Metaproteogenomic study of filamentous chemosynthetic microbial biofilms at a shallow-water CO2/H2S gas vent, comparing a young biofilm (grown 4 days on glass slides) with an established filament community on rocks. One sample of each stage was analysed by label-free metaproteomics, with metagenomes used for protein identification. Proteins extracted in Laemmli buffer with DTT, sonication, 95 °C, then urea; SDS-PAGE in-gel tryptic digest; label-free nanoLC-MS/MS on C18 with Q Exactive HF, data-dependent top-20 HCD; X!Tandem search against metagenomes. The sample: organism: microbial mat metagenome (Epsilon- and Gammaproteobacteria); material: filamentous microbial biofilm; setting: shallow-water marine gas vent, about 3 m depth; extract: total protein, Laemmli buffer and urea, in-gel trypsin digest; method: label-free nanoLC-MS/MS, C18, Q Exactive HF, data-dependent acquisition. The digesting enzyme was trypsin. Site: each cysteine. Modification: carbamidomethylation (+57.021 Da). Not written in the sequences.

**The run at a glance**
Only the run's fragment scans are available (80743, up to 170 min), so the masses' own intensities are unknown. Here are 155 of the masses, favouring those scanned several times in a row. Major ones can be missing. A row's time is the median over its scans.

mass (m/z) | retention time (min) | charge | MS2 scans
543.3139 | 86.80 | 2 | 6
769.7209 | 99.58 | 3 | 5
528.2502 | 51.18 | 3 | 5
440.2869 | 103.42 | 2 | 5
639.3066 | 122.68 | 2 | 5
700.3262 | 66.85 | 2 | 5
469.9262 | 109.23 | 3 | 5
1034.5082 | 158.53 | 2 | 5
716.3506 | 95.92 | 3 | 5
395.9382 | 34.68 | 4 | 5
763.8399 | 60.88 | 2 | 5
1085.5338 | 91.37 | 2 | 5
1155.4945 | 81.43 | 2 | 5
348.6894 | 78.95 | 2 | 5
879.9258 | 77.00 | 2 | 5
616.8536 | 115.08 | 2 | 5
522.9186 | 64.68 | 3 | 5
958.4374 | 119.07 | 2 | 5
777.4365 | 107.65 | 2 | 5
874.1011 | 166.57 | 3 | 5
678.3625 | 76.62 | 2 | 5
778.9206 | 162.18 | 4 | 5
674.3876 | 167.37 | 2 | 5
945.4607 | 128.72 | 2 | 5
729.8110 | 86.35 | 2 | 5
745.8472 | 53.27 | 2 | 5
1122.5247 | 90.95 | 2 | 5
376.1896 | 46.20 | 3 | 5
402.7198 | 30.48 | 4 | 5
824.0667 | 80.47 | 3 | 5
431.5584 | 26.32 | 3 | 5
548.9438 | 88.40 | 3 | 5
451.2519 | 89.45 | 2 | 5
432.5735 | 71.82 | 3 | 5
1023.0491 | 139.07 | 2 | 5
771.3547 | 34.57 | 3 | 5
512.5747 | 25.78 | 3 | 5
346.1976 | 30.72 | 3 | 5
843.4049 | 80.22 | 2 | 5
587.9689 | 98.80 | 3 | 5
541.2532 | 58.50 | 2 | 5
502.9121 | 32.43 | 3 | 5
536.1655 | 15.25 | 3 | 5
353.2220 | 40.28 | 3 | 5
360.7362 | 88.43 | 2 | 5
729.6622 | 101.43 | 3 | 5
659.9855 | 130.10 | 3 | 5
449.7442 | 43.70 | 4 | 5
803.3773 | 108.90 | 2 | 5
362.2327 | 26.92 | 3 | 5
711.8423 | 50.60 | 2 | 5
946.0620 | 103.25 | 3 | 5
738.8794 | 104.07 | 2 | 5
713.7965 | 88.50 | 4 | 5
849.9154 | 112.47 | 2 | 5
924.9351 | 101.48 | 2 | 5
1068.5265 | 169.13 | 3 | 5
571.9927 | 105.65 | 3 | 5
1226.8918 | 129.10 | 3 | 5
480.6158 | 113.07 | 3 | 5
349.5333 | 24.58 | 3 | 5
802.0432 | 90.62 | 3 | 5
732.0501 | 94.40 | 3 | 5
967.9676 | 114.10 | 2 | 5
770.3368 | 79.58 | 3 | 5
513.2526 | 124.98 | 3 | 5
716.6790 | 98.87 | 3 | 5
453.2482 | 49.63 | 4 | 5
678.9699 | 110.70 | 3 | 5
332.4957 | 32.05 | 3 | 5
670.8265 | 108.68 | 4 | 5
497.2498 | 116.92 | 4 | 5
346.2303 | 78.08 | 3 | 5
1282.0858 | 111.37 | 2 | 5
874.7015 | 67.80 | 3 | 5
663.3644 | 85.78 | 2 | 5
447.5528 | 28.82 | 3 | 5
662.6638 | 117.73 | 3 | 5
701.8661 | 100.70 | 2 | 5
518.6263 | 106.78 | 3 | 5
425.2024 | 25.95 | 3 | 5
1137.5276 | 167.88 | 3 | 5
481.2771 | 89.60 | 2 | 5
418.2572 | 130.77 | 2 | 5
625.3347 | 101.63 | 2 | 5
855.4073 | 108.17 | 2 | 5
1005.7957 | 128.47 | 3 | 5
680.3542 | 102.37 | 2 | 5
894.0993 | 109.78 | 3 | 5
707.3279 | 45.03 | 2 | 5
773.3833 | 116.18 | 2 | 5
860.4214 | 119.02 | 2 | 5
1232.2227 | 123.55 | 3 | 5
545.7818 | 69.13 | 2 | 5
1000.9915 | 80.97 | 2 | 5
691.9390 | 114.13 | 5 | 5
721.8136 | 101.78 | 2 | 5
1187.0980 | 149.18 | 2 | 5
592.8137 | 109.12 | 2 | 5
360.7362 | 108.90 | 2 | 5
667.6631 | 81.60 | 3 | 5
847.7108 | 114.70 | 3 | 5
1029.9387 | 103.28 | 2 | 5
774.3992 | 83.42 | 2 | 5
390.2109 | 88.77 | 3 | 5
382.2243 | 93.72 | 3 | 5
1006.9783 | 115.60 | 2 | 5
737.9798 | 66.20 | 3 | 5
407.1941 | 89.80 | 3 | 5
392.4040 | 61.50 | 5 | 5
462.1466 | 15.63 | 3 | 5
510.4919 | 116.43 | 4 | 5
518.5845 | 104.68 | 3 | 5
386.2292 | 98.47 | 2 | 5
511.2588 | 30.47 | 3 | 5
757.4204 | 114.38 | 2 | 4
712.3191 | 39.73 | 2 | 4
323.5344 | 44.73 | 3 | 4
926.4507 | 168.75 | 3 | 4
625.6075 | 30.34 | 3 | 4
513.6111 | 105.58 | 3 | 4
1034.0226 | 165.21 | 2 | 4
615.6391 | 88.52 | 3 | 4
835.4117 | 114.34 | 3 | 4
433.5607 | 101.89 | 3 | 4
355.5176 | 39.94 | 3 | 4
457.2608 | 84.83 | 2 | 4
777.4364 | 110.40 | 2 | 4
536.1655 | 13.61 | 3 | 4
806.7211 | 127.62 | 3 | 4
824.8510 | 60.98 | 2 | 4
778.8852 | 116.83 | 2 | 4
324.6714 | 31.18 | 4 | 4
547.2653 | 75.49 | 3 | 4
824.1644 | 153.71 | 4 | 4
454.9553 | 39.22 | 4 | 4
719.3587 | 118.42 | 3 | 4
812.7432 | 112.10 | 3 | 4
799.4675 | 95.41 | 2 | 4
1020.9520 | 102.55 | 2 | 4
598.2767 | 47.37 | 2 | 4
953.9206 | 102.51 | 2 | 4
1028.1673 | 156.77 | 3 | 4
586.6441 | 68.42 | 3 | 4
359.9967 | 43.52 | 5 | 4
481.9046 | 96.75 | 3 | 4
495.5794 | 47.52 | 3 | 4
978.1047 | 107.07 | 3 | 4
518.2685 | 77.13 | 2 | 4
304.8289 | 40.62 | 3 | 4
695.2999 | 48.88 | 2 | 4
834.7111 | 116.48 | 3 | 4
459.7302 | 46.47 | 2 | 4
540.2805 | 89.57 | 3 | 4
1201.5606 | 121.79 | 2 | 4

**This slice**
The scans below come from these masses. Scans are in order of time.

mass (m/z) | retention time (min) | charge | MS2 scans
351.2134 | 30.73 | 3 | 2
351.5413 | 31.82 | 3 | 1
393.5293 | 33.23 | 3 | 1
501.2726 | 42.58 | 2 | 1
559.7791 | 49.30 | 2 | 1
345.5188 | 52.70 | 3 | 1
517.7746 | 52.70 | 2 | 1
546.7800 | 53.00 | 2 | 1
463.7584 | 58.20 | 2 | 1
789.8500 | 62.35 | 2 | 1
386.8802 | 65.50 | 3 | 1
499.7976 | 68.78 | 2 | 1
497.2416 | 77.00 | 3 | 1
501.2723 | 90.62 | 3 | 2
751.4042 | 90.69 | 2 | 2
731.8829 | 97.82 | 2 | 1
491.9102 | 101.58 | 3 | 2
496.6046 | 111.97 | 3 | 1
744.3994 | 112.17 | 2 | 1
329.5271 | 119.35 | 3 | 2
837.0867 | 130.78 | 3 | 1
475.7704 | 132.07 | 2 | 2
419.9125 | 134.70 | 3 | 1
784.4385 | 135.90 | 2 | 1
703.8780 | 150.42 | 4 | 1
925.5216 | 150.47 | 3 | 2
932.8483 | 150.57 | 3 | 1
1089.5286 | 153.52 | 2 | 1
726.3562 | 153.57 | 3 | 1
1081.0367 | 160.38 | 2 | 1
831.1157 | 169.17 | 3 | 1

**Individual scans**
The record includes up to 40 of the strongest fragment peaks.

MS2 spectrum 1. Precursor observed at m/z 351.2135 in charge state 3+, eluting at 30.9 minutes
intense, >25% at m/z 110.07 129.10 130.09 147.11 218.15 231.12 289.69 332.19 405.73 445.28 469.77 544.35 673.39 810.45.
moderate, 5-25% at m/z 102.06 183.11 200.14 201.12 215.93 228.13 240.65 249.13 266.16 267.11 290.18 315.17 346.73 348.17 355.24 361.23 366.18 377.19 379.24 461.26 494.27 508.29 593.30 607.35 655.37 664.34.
Top candidate: IKHEVLNAK 99%
Annotated peaks: 102.06 (immonium E); 110.07 (immonium H); 129.10 (y1-H2O); 130.09 (y1-NH3); 147.11 (y1); 200.14 (y2-H2O); 201.12 (y2-NH3); 218.15 (y2); 228.13 (LN internal); 266.16 (KH internal); 267.11 (HE internal); 315.17 (y3-NH3); 332.19 (y3); 348.17 (HEV-H2O internal); 361.23 (b3-H2O); 366.18 (HEV internal); 379.24 (b3); 405.73 (y7 2+); 445.28 (y4); 461.26 (y8-NH3 2+); 469.77 (y8 2+); 494.27 (KHEV internal); 508.29 (b4); 544.35 (y5); 607.35 (b5); 655.37 (y6-H2O); 673.39 (y6); 810.45 (y7)

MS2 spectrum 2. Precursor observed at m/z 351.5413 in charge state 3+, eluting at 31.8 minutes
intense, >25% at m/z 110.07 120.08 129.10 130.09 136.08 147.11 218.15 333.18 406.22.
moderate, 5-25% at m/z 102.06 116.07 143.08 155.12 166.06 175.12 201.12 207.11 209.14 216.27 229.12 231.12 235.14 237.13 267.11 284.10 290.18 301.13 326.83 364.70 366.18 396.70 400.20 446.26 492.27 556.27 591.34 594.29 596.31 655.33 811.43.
Relative to scan 1, this peptide measures about 0.98 Da heavier. Shared peaks include scan 1's y1 and y2. Moved by the same mass, divided by the ion's charge: that scan's y3 to 333.18, y4 to 446.26, y7 to 811.43, y7 2+ to 406.22.
Top candidate: IKHEVLN[Deamidated]AK 99%
Annotated peaks: 102.06 (immonium E); 110.07 (immonium H); 129.10 (y1-H2O); 130.09 (y1-NH3); 147.11 (y1); 201.12 (y2-NH3); 218.15 (y2); 333.18 (y3); 366.18 (HEV internal); 406.22 (y7 2+); 446.26 (y4); 811.43 (y7)

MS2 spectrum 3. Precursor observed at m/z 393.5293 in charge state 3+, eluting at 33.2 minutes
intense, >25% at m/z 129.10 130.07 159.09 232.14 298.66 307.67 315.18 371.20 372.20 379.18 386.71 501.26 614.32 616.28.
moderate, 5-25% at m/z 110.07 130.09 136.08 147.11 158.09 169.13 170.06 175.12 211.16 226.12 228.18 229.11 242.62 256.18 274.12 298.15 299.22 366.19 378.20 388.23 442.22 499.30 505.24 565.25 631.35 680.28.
Top candidate: RVDKDWM[Oxidation]GR 99%
Annotated peaks: 158.09 (y1-NH3); 159.09 (immonium W); 175.12 (y1); 228.18 (a2); 232.14 (y2); 256.18 (b2); 298.66 (b5-H2O 2+); 307.67 (b5 2+); 315.18 (y3-CH4SO); 371.20 (b3); 372.20 (parent-CH4SO 3+); 379.18 (y3); 499.30 (b4); 501.26 (y4-CH4SO); 565.25 (y4); 614.32 (b5); 616.28 (y5-CH4SO); 680.28 (y5)

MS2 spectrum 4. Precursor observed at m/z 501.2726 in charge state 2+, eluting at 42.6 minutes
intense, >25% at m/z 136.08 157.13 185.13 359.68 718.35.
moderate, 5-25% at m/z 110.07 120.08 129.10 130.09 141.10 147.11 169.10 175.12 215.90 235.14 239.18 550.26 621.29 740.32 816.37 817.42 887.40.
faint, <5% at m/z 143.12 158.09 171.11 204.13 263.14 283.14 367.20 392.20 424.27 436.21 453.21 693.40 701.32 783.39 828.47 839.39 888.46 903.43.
Top candidate: IAVPANSSSR 99%
Annotated peaks: 141.10 (PA-CO internal); 143.12 (AV-CO internal); 157.13 (a2); 158.09 (y1-NH3); 169.10 (PA internal); 171.11 (AV internal); 175.12 (y1); 185.13 (b2); 283.14 (PAN internal); 359.68 (y7 2+); 436.21 (y4); 550.26 (y5); 621.29 (y6); 701.32 (y7-NH3); 718.35 (y7); 817.42 (y8); 888.46 (y9)

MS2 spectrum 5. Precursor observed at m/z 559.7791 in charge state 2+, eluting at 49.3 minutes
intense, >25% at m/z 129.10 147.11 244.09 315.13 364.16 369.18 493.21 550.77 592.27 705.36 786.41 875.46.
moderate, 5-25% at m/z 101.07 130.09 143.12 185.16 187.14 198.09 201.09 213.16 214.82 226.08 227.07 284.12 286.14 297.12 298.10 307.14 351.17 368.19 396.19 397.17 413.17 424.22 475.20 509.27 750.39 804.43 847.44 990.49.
Top candidate: QDAVIVEGCK 99%
Annotated peaks: 101.07 (a1); 129.10 (y1-H2O); 130.09 (y1-NH3); 147.11 (y1); 185.16 (VI-CO internal); 213.16 (VI internal); 226.08 (b2-H2O); 227.07 (b2-NH3); 244.09 (b2); 286.14 (DAV internal); 297.12 (b3-H2O); 298.10 (b3-NH3); 307.14 (y2); 315.13 (b3); 364.16 (y3); 396.19 (b4-H2O); 397.17 (b4-NH3); 475.20 (y4-H2O); 493.21 (y4); 509.27 (b5-H2O); 550.77 (parent-H2O 2+); 592.27 (y5); 705.36 (y6); 786.41 (y7-H2O); 804.43 (y7); 875.46 (y8); 990.49 (y9)

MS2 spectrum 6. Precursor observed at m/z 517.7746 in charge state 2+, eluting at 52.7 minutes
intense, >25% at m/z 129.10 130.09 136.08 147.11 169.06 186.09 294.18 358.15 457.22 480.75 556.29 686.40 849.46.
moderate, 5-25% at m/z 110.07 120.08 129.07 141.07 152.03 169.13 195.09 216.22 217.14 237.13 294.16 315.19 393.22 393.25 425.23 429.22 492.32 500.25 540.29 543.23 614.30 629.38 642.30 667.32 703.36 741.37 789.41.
Top candidate: GQYGHVVFK 99%
Annotated peaks: 110.07 (immonium H); 120.08 (immonium F); 129.10 (y1-H2O); 130.09 (y1-NH3); 136.08 (immonium Y); 147.11 (y1); 169.06 (b2-NH3); 186.09 (b2); 195.09 (GH internal); 237.13 (HV internal); 294.16 (GHV internal); 294.18 (y2); 315.19 (y5 2+); 358.15 (YGH internal); 393.22 (GHVV internal); 393.25 (y3); 425.23 (y7 2+); 457.22 (YGHV internal); 480.75 (y8-NH3 2+); 492.32 (y4); 543.23 (b5); 614.30 (a6); 629.38 (y5); 642.30 (b6); 686.40 (y6); 741.37 (b7); 849.46 (y7)

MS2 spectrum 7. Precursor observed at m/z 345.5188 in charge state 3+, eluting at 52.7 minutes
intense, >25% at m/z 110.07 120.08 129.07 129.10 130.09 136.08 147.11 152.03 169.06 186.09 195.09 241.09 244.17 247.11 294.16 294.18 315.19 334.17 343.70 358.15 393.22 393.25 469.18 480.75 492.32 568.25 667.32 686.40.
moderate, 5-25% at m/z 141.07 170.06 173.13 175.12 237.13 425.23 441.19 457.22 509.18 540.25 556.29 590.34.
The same neutral mass as scan 6, in a different charge state and at about the same time. Shared peaks include that scan's b2, y1, y2, y3, y4, y5 2+, y6 and y7 2+.
Top candidate: GQYGHVVFK 99%
Annotated peaks: 110.07 (immonium H); 120.08 (immonium F); 129.10 (y1-H2O); 130.09 (y1-NH3); 136.08 (immonium Y); 147.11 (y1); 169.06 (b2-NH3); 186.09 (b2); 195.09 (GH internal); 237.13 (HV internal); 294.16 (GHV internal); 294.18 (y2); 315.19 (y5 2+); 343.70 (y6 2+); 358.15 (YGH internal); 393.22 (GHVV internal); 393.25 (y3); 425.23 (y7 2+); 457.22 (YGHV internal); 480.75 (y8-NH3 2+); 492.32 (y4); 686.40 (y6)

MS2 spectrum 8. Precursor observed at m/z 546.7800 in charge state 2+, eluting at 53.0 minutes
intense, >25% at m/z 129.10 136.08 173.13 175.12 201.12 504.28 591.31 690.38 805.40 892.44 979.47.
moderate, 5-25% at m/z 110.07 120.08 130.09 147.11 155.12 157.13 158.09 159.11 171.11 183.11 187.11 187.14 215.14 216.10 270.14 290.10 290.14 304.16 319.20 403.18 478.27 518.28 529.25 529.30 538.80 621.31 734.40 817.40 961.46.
Top candidate: LSSDVSSIER 99%
Annotated peaks: 158.09 (y1-NH3); 159.11 (VS-CO internal); 173.13 (a2); 175.12 (y1); 183.11 (b2-H2O); 187.11 (VS internal); 201.12 (b2); 270.14 (b3-H2O); 290.10 (SSD internal); 304.16 (y2); 403.18 (b4); 504.28 (y4); 591.31 (y5); 690.38 (y6); 805.40 (y7); 892.44 (y8); 961.46 (y9-H2O); 979.47 (y9)

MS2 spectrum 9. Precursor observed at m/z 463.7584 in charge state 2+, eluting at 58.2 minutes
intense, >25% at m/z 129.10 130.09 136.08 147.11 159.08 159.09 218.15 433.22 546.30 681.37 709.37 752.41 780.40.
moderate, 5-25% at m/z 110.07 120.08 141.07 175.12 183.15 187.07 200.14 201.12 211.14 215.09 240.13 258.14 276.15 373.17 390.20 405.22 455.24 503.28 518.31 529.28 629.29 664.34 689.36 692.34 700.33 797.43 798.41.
Top candidate: unidentified

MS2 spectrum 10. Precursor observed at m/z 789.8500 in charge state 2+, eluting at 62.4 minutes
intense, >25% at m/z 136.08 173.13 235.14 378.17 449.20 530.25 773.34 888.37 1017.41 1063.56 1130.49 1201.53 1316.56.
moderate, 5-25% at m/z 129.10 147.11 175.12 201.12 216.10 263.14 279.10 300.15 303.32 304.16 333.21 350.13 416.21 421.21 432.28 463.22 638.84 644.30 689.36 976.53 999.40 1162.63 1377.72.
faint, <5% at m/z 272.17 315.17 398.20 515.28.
Top candidate: VYDAIEDENPEER 99%
Annotated peaks: 136.08 (immonium Y); 175.12 (y1); 235.14 (a2); 263.14 (b2); 279.10 (YD internal); 300.15 (DAI internal); 304.16 (y2); 350.13 (YDA internal); 378.17 (b3); 421.21 (a4); 449.20 (b4); 463.22 (YDAI internal); 530.25 (y4); 644.30 (y5); 773.34 (y6); 888.37 (y7); 999.40 (y8-H2O); 1017.41 (y8); 1130.49 (y9); 1201.53 (y10); 1316.56 (y11)

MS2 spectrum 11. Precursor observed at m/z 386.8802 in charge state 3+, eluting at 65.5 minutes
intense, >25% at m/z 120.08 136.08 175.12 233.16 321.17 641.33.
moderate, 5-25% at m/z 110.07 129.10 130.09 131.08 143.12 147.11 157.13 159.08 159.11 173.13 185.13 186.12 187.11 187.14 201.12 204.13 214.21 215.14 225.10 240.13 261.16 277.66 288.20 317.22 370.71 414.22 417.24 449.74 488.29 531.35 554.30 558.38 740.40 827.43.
Top candidate: FIASVSHELR 99%
Annotated peaks: 110.07 (immonium H); 120.08 (immonium F); 131.08 (AS-CO internal); 157.13 (IA-CO internal); 159.08 (AS internal); 159.11 (SV-CO internal); 175.12 (y1); 185.13 (IA internal); 187.11 (SV internal); 225.10 (SH internal); 233.16 (a2); 261.16 (b2); 277.66 (y4 2+); 288.20 (y2); 321.17 (y5 2+); 370.71 (y6 2+); 414.22 (y7 2+); 417.24 (y3); 449.74 (y8 2+); 554.30 (y4); 641.33 (y5); 740.40 (y6); 827.43 (y7)

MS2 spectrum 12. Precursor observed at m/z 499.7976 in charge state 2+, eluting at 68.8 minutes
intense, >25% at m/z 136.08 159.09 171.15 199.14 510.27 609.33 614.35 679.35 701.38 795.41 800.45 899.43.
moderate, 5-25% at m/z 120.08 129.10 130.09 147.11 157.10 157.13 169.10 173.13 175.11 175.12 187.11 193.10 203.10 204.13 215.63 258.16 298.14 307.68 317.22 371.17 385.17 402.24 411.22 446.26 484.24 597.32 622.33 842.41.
Top candidate: VVVSPAEIGK 99%
Annotated peaks: 129.10 (y1-H2O); 130.09 (y1-NH3); 147.11 (y1); 169.10 (PA internal); 171.15 (a2); 187.11 (y2-NH3); 199.14 (b2); 204.13 (y2); 298.14 (PAE internal); 307.68 (y6 2+); 317.22 (y3); 385.17 (SPAE internal); 411.22 (PAEI internal); 446.26 (y4); 597.32 (y6-NH3); 614.35 (y6); 701.38 (y7); 800.45 (y8)

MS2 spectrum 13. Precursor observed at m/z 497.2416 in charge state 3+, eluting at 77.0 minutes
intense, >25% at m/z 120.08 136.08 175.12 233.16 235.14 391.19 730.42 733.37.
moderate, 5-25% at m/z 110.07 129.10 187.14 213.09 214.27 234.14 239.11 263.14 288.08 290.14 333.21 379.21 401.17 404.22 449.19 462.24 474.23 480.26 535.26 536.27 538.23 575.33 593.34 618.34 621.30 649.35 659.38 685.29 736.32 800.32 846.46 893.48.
Top candidate: LQHTLPDFM[Oxidation]TDR 99%
Annotated peaks: 110.07 (immonium H); 120.08 (immonium F); 175.12 (y1); 290.14 (y2); 379.21 (b3); 391.19 (y3); 449.19 (y7 2+); 462.24 (b4-H2O); 474.23 (y4-CH4SO); 480.26 (b4); 538.23 (y4); 575.33 (b5-H2O); 593.34 (b5); 621.30 (y5-CH4SO); 685.29 (y5); 736.32 (y6-CH4SO); 800.32 (y6)

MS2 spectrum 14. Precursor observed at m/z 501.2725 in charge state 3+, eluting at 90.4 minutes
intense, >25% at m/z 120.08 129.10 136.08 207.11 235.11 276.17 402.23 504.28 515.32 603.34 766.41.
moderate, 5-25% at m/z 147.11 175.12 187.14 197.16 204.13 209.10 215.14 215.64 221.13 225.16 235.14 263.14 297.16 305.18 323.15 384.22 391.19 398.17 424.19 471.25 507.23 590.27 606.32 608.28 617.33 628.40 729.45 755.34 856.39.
Top candidate: AHNTTTFTIIPTGK 99%
Annotated peaks: 120.08 (immonium F); 129.10 (y1-H2O); 147.11 (y1); 204.13 (y2); 209.10 (b2); 305.18 (y3); 323.15 (b3); 384.22 (y4-H2O); 402.23 (y4); 424.19 (b4); 507.23 (b5-H2O); 515.32 (y5); 608.28 (b6-H2O); 628.40 (y6); 729.45 (y7); 755.34 (b7-H2O); 856.39 (b8-H2O)

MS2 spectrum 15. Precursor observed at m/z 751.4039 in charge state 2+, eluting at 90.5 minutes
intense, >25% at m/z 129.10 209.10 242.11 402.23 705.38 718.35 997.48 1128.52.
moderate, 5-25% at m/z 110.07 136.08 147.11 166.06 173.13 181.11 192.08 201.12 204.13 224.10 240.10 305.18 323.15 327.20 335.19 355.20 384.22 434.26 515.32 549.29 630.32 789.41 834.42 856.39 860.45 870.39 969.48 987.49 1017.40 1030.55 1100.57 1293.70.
The same neutral mass as scan 14, at another charge and at about the same time. Shared peaks include that scan's b2, b3, y1, y2, y3, y4 and y5.
Top candidate: AHNTTTFTIIPTGK 99%
Annotated peaks: 110.07 (immonium H); 129.10 (y1-H2O); 147.11 (y1); 181.11 (a2); 204.13 (y2); 209.10 (b2); 305.18 (y3); 323.15 (b3); 384.22 (y4-H2O); 402.23 (y4); 515.32 (y5); 856.39 (b8-H2O); 969.48 (b9-H2O); 987.49 (b9); 1100.57 (b10); 1293.70 (y12)

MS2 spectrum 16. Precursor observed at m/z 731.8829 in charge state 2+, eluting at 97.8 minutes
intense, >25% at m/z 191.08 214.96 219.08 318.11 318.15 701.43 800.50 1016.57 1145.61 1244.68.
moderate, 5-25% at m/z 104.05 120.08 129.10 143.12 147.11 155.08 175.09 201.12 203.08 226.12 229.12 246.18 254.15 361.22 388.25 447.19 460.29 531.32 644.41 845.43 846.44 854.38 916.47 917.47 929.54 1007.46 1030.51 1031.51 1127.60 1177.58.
Top candidate: M[Oxidation]AVESDVGLAIVSR 90%
Annotated peaks: 104.05 (immonium M); 155.08 (b2-CH4SO); 191.08 (a2); 201.12 (VE-CO internal); 219.08 (b2); 229.12 (VE internal); 254.15 (b3-CH4SO); 318.15 (b3); 361.22 (y3); 447.19 (b4); 929.54 (y9); 1016.57 (y10); 1127.60 (y11-H2O); 1145.61 (y11); 1244.68 (y12)

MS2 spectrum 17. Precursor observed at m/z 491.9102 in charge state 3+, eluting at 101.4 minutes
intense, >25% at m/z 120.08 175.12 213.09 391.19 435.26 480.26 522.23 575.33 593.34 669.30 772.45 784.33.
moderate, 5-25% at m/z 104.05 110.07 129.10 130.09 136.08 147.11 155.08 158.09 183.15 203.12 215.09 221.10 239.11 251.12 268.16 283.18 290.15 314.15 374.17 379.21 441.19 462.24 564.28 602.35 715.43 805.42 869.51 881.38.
Against scan 13, the neutral mass is about 15.99 Da lighter. Shared peaks include that scan's b3, b4, b5, y1, y2 and y3. Shifted by that mass, divided by the ion's charge: scan 13's y4 to 522.23, y5 to 669.30, y6 to 784.33, y7 2+ to 441.19.
Top candidate: LQHTLPDFMTDR 99%
Annotated peaks: 104.05 (immonium M); 110.07 (immonium H); 120.08 (immonium F); 158.09 (y1-NH3); 175.12 (y1); 213.09 (PD internal); 221.10 (HT-H2O internal); 239.11 (HT internal); 290.15 (y2); 374.17 (y3-NH3); 379.21 (b3); 391.19 (y3); 441.19 (y7 2+); 462.24 (b4-H2O); 480.26 (b4); 522.23 (y4); 575.33 (b5-H2O); 593.34 (b5); 669.30 (y5); 784.33 (y6); 805.42 (b7); 881.38 (y7)

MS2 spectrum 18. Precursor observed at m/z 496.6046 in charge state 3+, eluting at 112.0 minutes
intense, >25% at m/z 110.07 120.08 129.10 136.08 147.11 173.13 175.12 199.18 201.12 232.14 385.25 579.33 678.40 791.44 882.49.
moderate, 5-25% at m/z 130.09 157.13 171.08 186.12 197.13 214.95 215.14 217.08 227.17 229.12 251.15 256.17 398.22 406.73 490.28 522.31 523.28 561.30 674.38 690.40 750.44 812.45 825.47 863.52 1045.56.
Top candidate: ILTDYGFVGHPLR 99%
Annotated peaks: 110.07 (immonium H); 120.08 (immonium F); 136.08 (immonium Y); 175.12 (y1); 197.13 (LT-H2O internal); 199.18 (a2); 215.14 (LT internal); 217.08 (TD internal); 227.17 (b2); 385.25 (y3); 522.31 (y4); 523.28 (y9 2+); 579.33 (y5); 678.40 (y6); 825.47 (y7); 882.49 (y8); 1045.56 (y9)

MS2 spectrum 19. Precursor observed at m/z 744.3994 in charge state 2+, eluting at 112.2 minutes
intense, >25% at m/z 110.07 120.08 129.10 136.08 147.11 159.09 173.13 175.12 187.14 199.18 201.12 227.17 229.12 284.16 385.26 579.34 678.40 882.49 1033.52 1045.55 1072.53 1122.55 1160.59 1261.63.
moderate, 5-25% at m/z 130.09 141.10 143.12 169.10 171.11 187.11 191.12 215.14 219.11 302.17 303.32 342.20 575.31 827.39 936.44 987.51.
The same neutral mass as scan 18, at another charge and at about the same time. The peaks in common include that scan's b2, y1, y3, y5, y6, y8 and y9.
Top candidate: ILTDYGFVGHPLR 90%
Annotated peaks: 110.07 (immonium H); 120.08 (immonium F); 136.08 (immonium Y); 175.12 (y1); 187.14 (LT-CO internal); 199.18 (a2); 215.14 (LT internal); 227.17 (b2); 385.26 (y3); 579.34 (y5); 678.40 (y6); 882.49 (y8); 1045.55 (y9); 1160.59 (y10); 1261.63 (y11)

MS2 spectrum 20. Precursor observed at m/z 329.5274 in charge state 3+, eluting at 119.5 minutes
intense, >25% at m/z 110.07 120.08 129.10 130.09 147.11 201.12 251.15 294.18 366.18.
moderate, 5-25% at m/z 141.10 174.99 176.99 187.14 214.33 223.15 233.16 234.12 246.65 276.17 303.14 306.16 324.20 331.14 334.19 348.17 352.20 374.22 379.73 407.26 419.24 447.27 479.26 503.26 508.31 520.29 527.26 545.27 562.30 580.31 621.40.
Top candidate: DLHLTIFK 99%
Annotated peaks: 110.07 (immonium H); 120.08 (immonium F); 129.10 (y1-H2O); 130.09 (y1-NH3); 147.11 (y1); 201.12 (a2); 223.15 (LH-CO internal); 251.15 (LH internal); 276.17 (y2-H2O); 294.18 (y2); 334.19 (HLT-H2O internal); 348.17 (b3-H2O); 352.20 (HLT internal); 366.18 (b3); 379.73 (y6 2+); 407.26 (y3); 479.26 (b4); 508.31 (y4); 562.30 (b5-H2O); 580.31 (b5); 621.40 (y5)

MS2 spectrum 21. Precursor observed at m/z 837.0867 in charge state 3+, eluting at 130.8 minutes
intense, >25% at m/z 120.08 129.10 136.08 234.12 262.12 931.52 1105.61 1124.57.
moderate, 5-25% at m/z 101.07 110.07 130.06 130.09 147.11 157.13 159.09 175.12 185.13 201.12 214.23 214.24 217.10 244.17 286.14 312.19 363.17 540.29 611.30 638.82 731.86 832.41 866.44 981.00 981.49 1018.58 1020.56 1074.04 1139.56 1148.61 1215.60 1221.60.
Top candidate: no confident match

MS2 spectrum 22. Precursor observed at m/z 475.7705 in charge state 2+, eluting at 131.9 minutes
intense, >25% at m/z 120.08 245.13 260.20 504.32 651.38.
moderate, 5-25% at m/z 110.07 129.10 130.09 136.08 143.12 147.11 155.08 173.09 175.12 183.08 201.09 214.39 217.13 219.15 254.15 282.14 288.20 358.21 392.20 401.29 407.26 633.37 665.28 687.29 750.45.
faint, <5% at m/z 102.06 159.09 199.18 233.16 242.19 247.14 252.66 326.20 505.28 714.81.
Top candidate: EAVFPFIK 99%
Annotated peaks: 102.06 (a1); 120.08 (immonium F); 129.10 (y1-H2O); 130.09 (y1-NH3); 147.11 (y1); 173.09 (a2); 183.08 (b2-H2O); 201.09 (b2); 217.13 (FP-CO internal); 219.15 (VF-CO internal); 242.19 (y2-H2O); 245.13 (FP internal); 247.14 (VF internal); 252.66 (y4 2+); 260.20 (y2); 282.14 (b3-H2O); 326.20 (y5 2+); 358.21 (PFI internal); 392.20 (FPF internal); 407.26 (y3); 504.32 (y4); 505.28 (FPFI internal); 651.38 (y5); 750.45 (y6)

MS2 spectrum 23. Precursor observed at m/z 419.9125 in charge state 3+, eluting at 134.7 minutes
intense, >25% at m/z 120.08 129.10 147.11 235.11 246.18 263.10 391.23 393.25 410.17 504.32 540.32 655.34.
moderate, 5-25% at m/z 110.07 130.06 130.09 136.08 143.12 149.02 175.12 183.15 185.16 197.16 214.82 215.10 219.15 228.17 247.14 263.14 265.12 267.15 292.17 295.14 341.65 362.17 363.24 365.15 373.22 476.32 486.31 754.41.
Top candidate: KYVLVDFFVK 99%
Annotated peaks: 120.08 (immonium F); 129.10 (y1-H2O); 130.09 (y1-NH3); 136.08 (immonium Y); 147.11 (y1); 215.10 (VD internal); 219.15 (FV-CO internal); 228.17 (y2-H2O); 235.11 (DF-CO internal); 246.18 (y2); 247.14 (FV internal); 263.10 (DF internal); 263.14 (YV internal); 267.15 (FF-CO internal); 292.17 (b2); 295.14 (FF internal); 362.17 (VDF internal); 363.24 (a3); 373.22 (b3-H2O); 391.23 (b3); 393.25 (y3); 410.17 (DFF internal); 476.32 (a4); 486.31 (b4-H2O); 504.32 (b4); 540.32 (y4); 655.34 (y5); 754.41 (y6)

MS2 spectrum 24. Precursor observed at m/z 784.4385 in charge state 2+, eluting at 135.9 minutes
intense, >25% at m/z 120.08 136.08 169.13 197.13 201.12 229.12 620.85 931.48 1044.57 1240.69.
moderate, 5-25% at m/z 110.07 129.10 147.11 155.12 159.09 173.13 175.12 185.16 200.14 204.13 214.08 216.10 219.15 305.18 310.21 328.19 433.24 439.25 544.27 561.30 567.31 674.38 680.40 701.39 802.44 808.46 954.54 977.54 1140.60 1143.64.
Top candidate: DLVPVLEQIQQTGK 99%
Annotated peaks: 129.10 (y1-H2O); 147.11 (y1); 169.13 (VP-CO internal); 197.13 (VP internal); 201.12 (a2); 204.13 (y2); 229.12 (b2); 305.18 (y3); 310.21 (LVP internal); 328.19 (b3); 433.24 (y4); 439.25 (PVLE internal); 544.27 (y5-NH3); 561.30 (y5); 567.31 (PVLEQ internal); 620.85 (y11 2+); 674.38 (y6); 680.40 (PVLEQI internal); 802.44 (y7); 931.48 (y8); 1044.57 (y9); 1143.64 (y10); 1240.69 (y11)

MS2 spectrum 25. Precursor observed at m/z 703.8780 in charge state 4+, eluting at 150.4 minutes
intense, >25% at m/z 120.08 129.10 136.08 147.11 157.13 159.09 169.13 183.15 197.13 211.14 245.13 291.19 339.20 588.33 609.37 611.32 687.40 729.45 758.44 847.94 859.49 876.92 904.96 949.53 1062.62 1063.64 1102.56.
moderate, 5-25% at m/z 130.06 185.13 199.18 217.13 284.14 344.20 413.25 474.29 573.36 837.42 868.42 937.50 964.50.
Top candidate: LKGNPVPIQLPIGAEENFQGVVDLVK with a calcium ion in place of two protons (+37.947 Da); the site is not settled 40%; another sequence or form 60%
Annotated peaks: 120.08 (immonium F); 129.10 (y1-H2O); 147.11 (y1); 339.20 (PIQ internal); 413.25 (b4); 474.29 (y4); 573.36 (y5); 609.37 (b6); 729.45 (y7); 847.94 (b16 2+); 876.92 (y16 2+); 904.96 (b17 2+); 1102.56 (y20 2+)

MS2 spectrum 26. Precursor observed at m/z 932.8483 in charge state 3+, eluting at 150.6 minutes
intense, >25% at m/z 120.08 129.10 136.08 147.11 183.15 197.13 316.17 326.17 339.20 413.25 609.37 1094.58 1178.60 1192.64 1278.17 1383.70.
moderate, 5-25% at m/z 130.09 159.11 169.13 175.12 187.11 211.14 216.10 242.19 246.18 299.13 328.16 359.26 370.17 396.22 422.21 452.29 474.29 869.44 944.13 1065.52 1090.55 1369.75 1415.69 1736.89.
Top candidate: LKGNPVPIQLPIGAEENFQGVVDLVK, carrying a sodium ion in place of a proton (+21.982 Da) at an undetermined site 40%; another sequence or form 60%
Annotated peaks: 120.08 (immonium F); 129.10 (y1-H2O); 130.09 (y1-NH3); 147.11 (y1); 242.19 (b2); 246.18 (y2); 339.20 (PIQ internal); 359.26 (y3); 396.22 (b4-NH3); 413.25 (b4); 452.29 (PIQL internal); 474.29 (y4); 609.37 (b6); 1094.58 (y20 2+); 1192.64 (y22 2+); 1278.17 (y24 2+); 1736.89 (y16)

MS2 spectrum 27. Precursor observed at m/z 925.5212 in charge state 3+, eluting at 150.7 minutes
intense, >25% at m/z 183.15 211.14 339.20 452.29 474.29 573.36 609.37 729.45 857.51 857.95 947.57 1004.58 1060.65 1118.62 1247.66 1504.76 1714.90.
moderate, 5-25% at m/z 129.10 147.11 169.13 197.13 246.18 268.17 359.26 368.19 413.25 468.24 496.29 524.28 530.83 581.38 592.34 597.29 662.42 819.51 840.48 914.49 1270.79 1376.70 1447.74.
Top candidate: LKGNPVPIQLPIGAEENFQGVVDLVK 99%
Annotated peaks: 129.10 (y1-H2O); 147.11 (y1); 169.13 (PV-CO internal); 183.15 (PI-CO internal); 197.13 (PV internal); 211.14 (PI internal); 246.18 (y2); 268.17 (PIG internal); 339.20 (PIQ internal); 359.26 (y3); 368.19 (GNPV internal); 413.25 (b4); 452.29 (PIQL internal); 468.24 (PIGAE internal); 474.29 (y4); 530.83 (b10 2+); 573.36 (y5); 581.38 (a6); 592.34 (b6-NH3); 597.29 (PIGAEE internal); 609.37 (b6); 662.42 (PIQLPI internal); 729.45 (y7); 819.51 (b8); 840.48 (y8-NH3); 857.51 (y8); 857.95 (y16 2+); 914.49 (y17 2+); 947.57 (b9); 1004.58 (y9); 1060.65 (b10); 1118.62 (y10); 1247.66 (y11); 1270.79 (b12); 1376.70 (y12); 1447.74 (y13); 1504.76 (y14); 1714.90 (y16)

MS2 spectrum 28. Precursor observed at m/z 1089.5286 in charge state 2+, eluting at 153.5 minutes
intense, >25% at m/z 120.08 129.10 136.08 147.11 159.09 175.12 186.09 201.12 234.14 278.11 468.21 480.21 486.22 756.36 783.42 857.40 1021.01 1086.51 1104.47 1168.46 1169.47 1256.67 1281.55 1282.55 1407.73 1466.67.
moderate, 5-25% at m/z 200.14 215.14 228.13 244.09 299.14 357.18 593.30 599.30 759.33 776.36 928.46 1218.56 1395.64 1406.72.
Top candidate: ELQDIIAILGM[Oxidation]DELSEEDK as its M+1 isotope 75%; another sequence or form 25%
Annotated peaks: 129.10 (y1-H2O); 147.11 (y1); 215.14 (a2); 468.21 (b4-H2O); 486.22 (b4); 599.30 (b5); 783.42 (b7); 1104.47 (y10-CH4SO); 1168.46 (y10); 1169.47 (y10 isotope); 1281.55 (y11); 1282.55 (y11 isotope)

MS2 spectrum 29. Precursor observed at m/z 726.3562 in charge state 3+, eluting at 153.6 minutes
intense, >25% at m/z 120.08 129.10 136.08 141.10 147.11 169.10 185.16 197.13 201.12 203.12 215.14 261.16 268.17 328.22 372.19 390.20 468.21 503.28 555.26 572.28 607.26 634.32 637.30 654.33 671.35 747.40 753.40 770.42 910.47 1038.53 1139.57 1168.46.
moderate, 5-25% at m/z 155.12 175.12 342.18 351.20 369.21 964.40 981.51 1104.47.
Top candidate: ELQDIIAILGM[Oxidation]DELSEEDK 60%; another sequence or form 40%
Annotated peaks: 129.10 (y1-H2O); 147.11 (y1); 215.14 (a2); 468.21 (b4-H2O); 607.26 (y5); 964.40 (y8); 1104.47 (y10-CH4SO); 1168.46 (y10)

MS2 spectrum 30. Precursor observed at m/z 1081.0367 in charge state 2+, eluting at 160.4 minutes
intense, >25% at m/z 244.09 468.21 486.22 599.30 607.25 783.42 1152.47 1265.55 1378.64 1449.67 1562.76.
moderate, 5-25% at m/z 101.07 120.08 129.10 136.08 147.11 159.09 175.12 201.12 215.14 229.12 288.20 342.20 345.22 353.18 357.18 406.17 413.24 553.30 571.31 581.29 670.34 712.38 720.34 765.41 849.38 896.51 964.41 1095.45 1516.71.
Top candidate: ELQDIIAILGMDELSEEDK 99%
Annotated peaks: 101.07 (immonium Q); 129.10 (y1-H2O); 147.11 (y1); 201.12 (LS internal); 215.14 (a2); 229.12 (DI internal); 244.09 (QD internal); 342.20 (DII internal); 353.18 (b3-H2O); 357.18 (LQD internal); 413.24 (DIIA internal); 468.21 (b4-H2O); 486.22 (b4); 571.31 (a5); 581.29 (b5-H2O); 599.30 (b5); 607.25 (y5); 712.38 (b6); 720.34 (y6); 765.41 (b7-H2O); 783.42 (b7); 849.38 (y7); 896.51 (b8); 964.41 (y8); 1095.45 (y9); 1152.47 (y10); 1265.55 (y11); 1378.64 (y12); 1449.67 (y13); 1562.76 (y14)

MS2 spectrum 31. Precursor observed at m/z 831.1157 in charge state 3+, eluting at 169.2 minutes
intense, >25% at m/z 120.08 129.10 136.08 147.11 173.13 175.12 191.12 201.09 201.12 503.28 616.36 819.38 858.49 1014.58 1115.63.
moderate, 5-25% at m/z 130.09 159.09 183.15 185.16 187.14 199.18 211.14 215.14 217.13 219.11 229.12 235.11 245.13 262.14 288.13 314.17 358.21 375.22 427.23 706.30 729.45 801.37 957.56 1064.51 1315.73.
Top candidate: AFSAEAELPFISITGVELLQLDK 99%
Annotated peaks: 120.08 (immonium F); 129.10 (y1-H2O); 130.09 (y1-NH3); 147.11 (y1); 173.13 (IS-CO internal); 183.15 (LP-CO internal); 187.14 (IT-CO internal); 191.12 (a2); 201.09 (AE internal); 201.12 (IS internal); 211.14 (LP internal); 215.14 (IT internal); 217.13 (PF-CO internal); 219.11 (b2); 229.12 (VE internal); 235.11 (FS internal); 245.13 (PF internal); 262.14 (y2); 288.13 (b3-H2O); 314.17 (AEL internal); 358.21 (LPF internal); 375.22 (y3); 503.28 (y4); 616.36 (y5); 706.30 (b7); 729.45 (y6); 801.37 (b8-H2O); 819.38 (b8); 858.49 (y7); 957.56 (y8); 1014.58 (y9); 1115.63 (y10); 1315.73 (y12)

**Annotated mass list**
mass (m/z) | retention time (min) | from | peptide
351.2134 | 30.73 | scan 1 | IKHEVLNAK
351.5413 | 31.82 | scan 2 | IKHEVLN[Deamidated]AK
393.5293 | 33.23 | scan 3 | RVDKDWM[Oxidation]GR
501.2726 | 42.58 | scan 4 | IAVPANSSSR
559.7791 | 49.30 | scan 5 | QDAVIVEGCK
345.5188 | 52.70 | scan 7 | GQYGHVVFK
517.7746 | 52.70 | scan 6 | GQYGHVVFK
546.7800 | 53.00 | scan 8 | LSSDVSSIER
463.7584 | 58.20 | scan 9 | unknown
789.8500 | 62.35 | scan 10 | VYDAIEDENPEER
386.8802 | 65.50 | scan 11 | FIASVSHELR
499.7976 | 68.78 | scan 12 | VVVSPAEIGK
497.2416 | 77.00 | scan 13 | LQHTLPDFM[Oxidation]TDR
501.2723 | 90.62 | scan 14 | AHNTTTFTIIPTGK
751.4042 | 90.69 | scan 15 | AHNTTTFTIIPTGK
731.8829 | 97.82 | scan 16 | M[Oxidation]AVESDVGLAIVSR
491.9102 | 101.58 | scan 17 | LQHTLPDFMTDR
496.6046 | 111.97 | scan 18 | ILTDYGFVGHPLR
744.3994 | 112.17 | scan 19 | ILTDYGFVGHPLR
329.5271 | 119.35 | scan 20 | DLHLTIFK
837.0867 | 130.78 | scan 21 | unknown
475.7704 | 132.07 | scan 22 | EAVFPFIK
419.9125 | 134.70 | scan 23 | KYVLVDFFVK
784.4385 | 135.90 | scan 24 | DLVPVLEQIQQTGK
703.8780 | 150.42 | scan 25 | LKGNPVPIQLPIGAEENFQGVVDLVK with a calcium ion in place of two protons (+37.947 Da); the site is not settled (only a guess)
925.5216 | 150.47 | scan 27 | LKGNPVPIQLPIGAEENFQGVVDLVK
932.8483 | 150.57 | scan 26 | LKGNPVPIQLPIGAEENFQGVVDLVK with a sodium ion in place of a proton (+21.982 Da) (unlocalised) (only a guess)
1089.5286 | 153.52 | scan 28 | ELQDIIAILGM[Oxidation]DELSEEDK as its M+1 isotope (uncertain)
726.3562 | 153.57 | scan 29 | ELQDIIAILGM[Oxidation]DELSEEDK (uncertain)
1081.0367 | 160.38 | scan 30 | ELQDIIAILGMDELSEEDK
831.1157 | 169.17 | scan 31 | AFSAEAELPFISITGVELLQLDK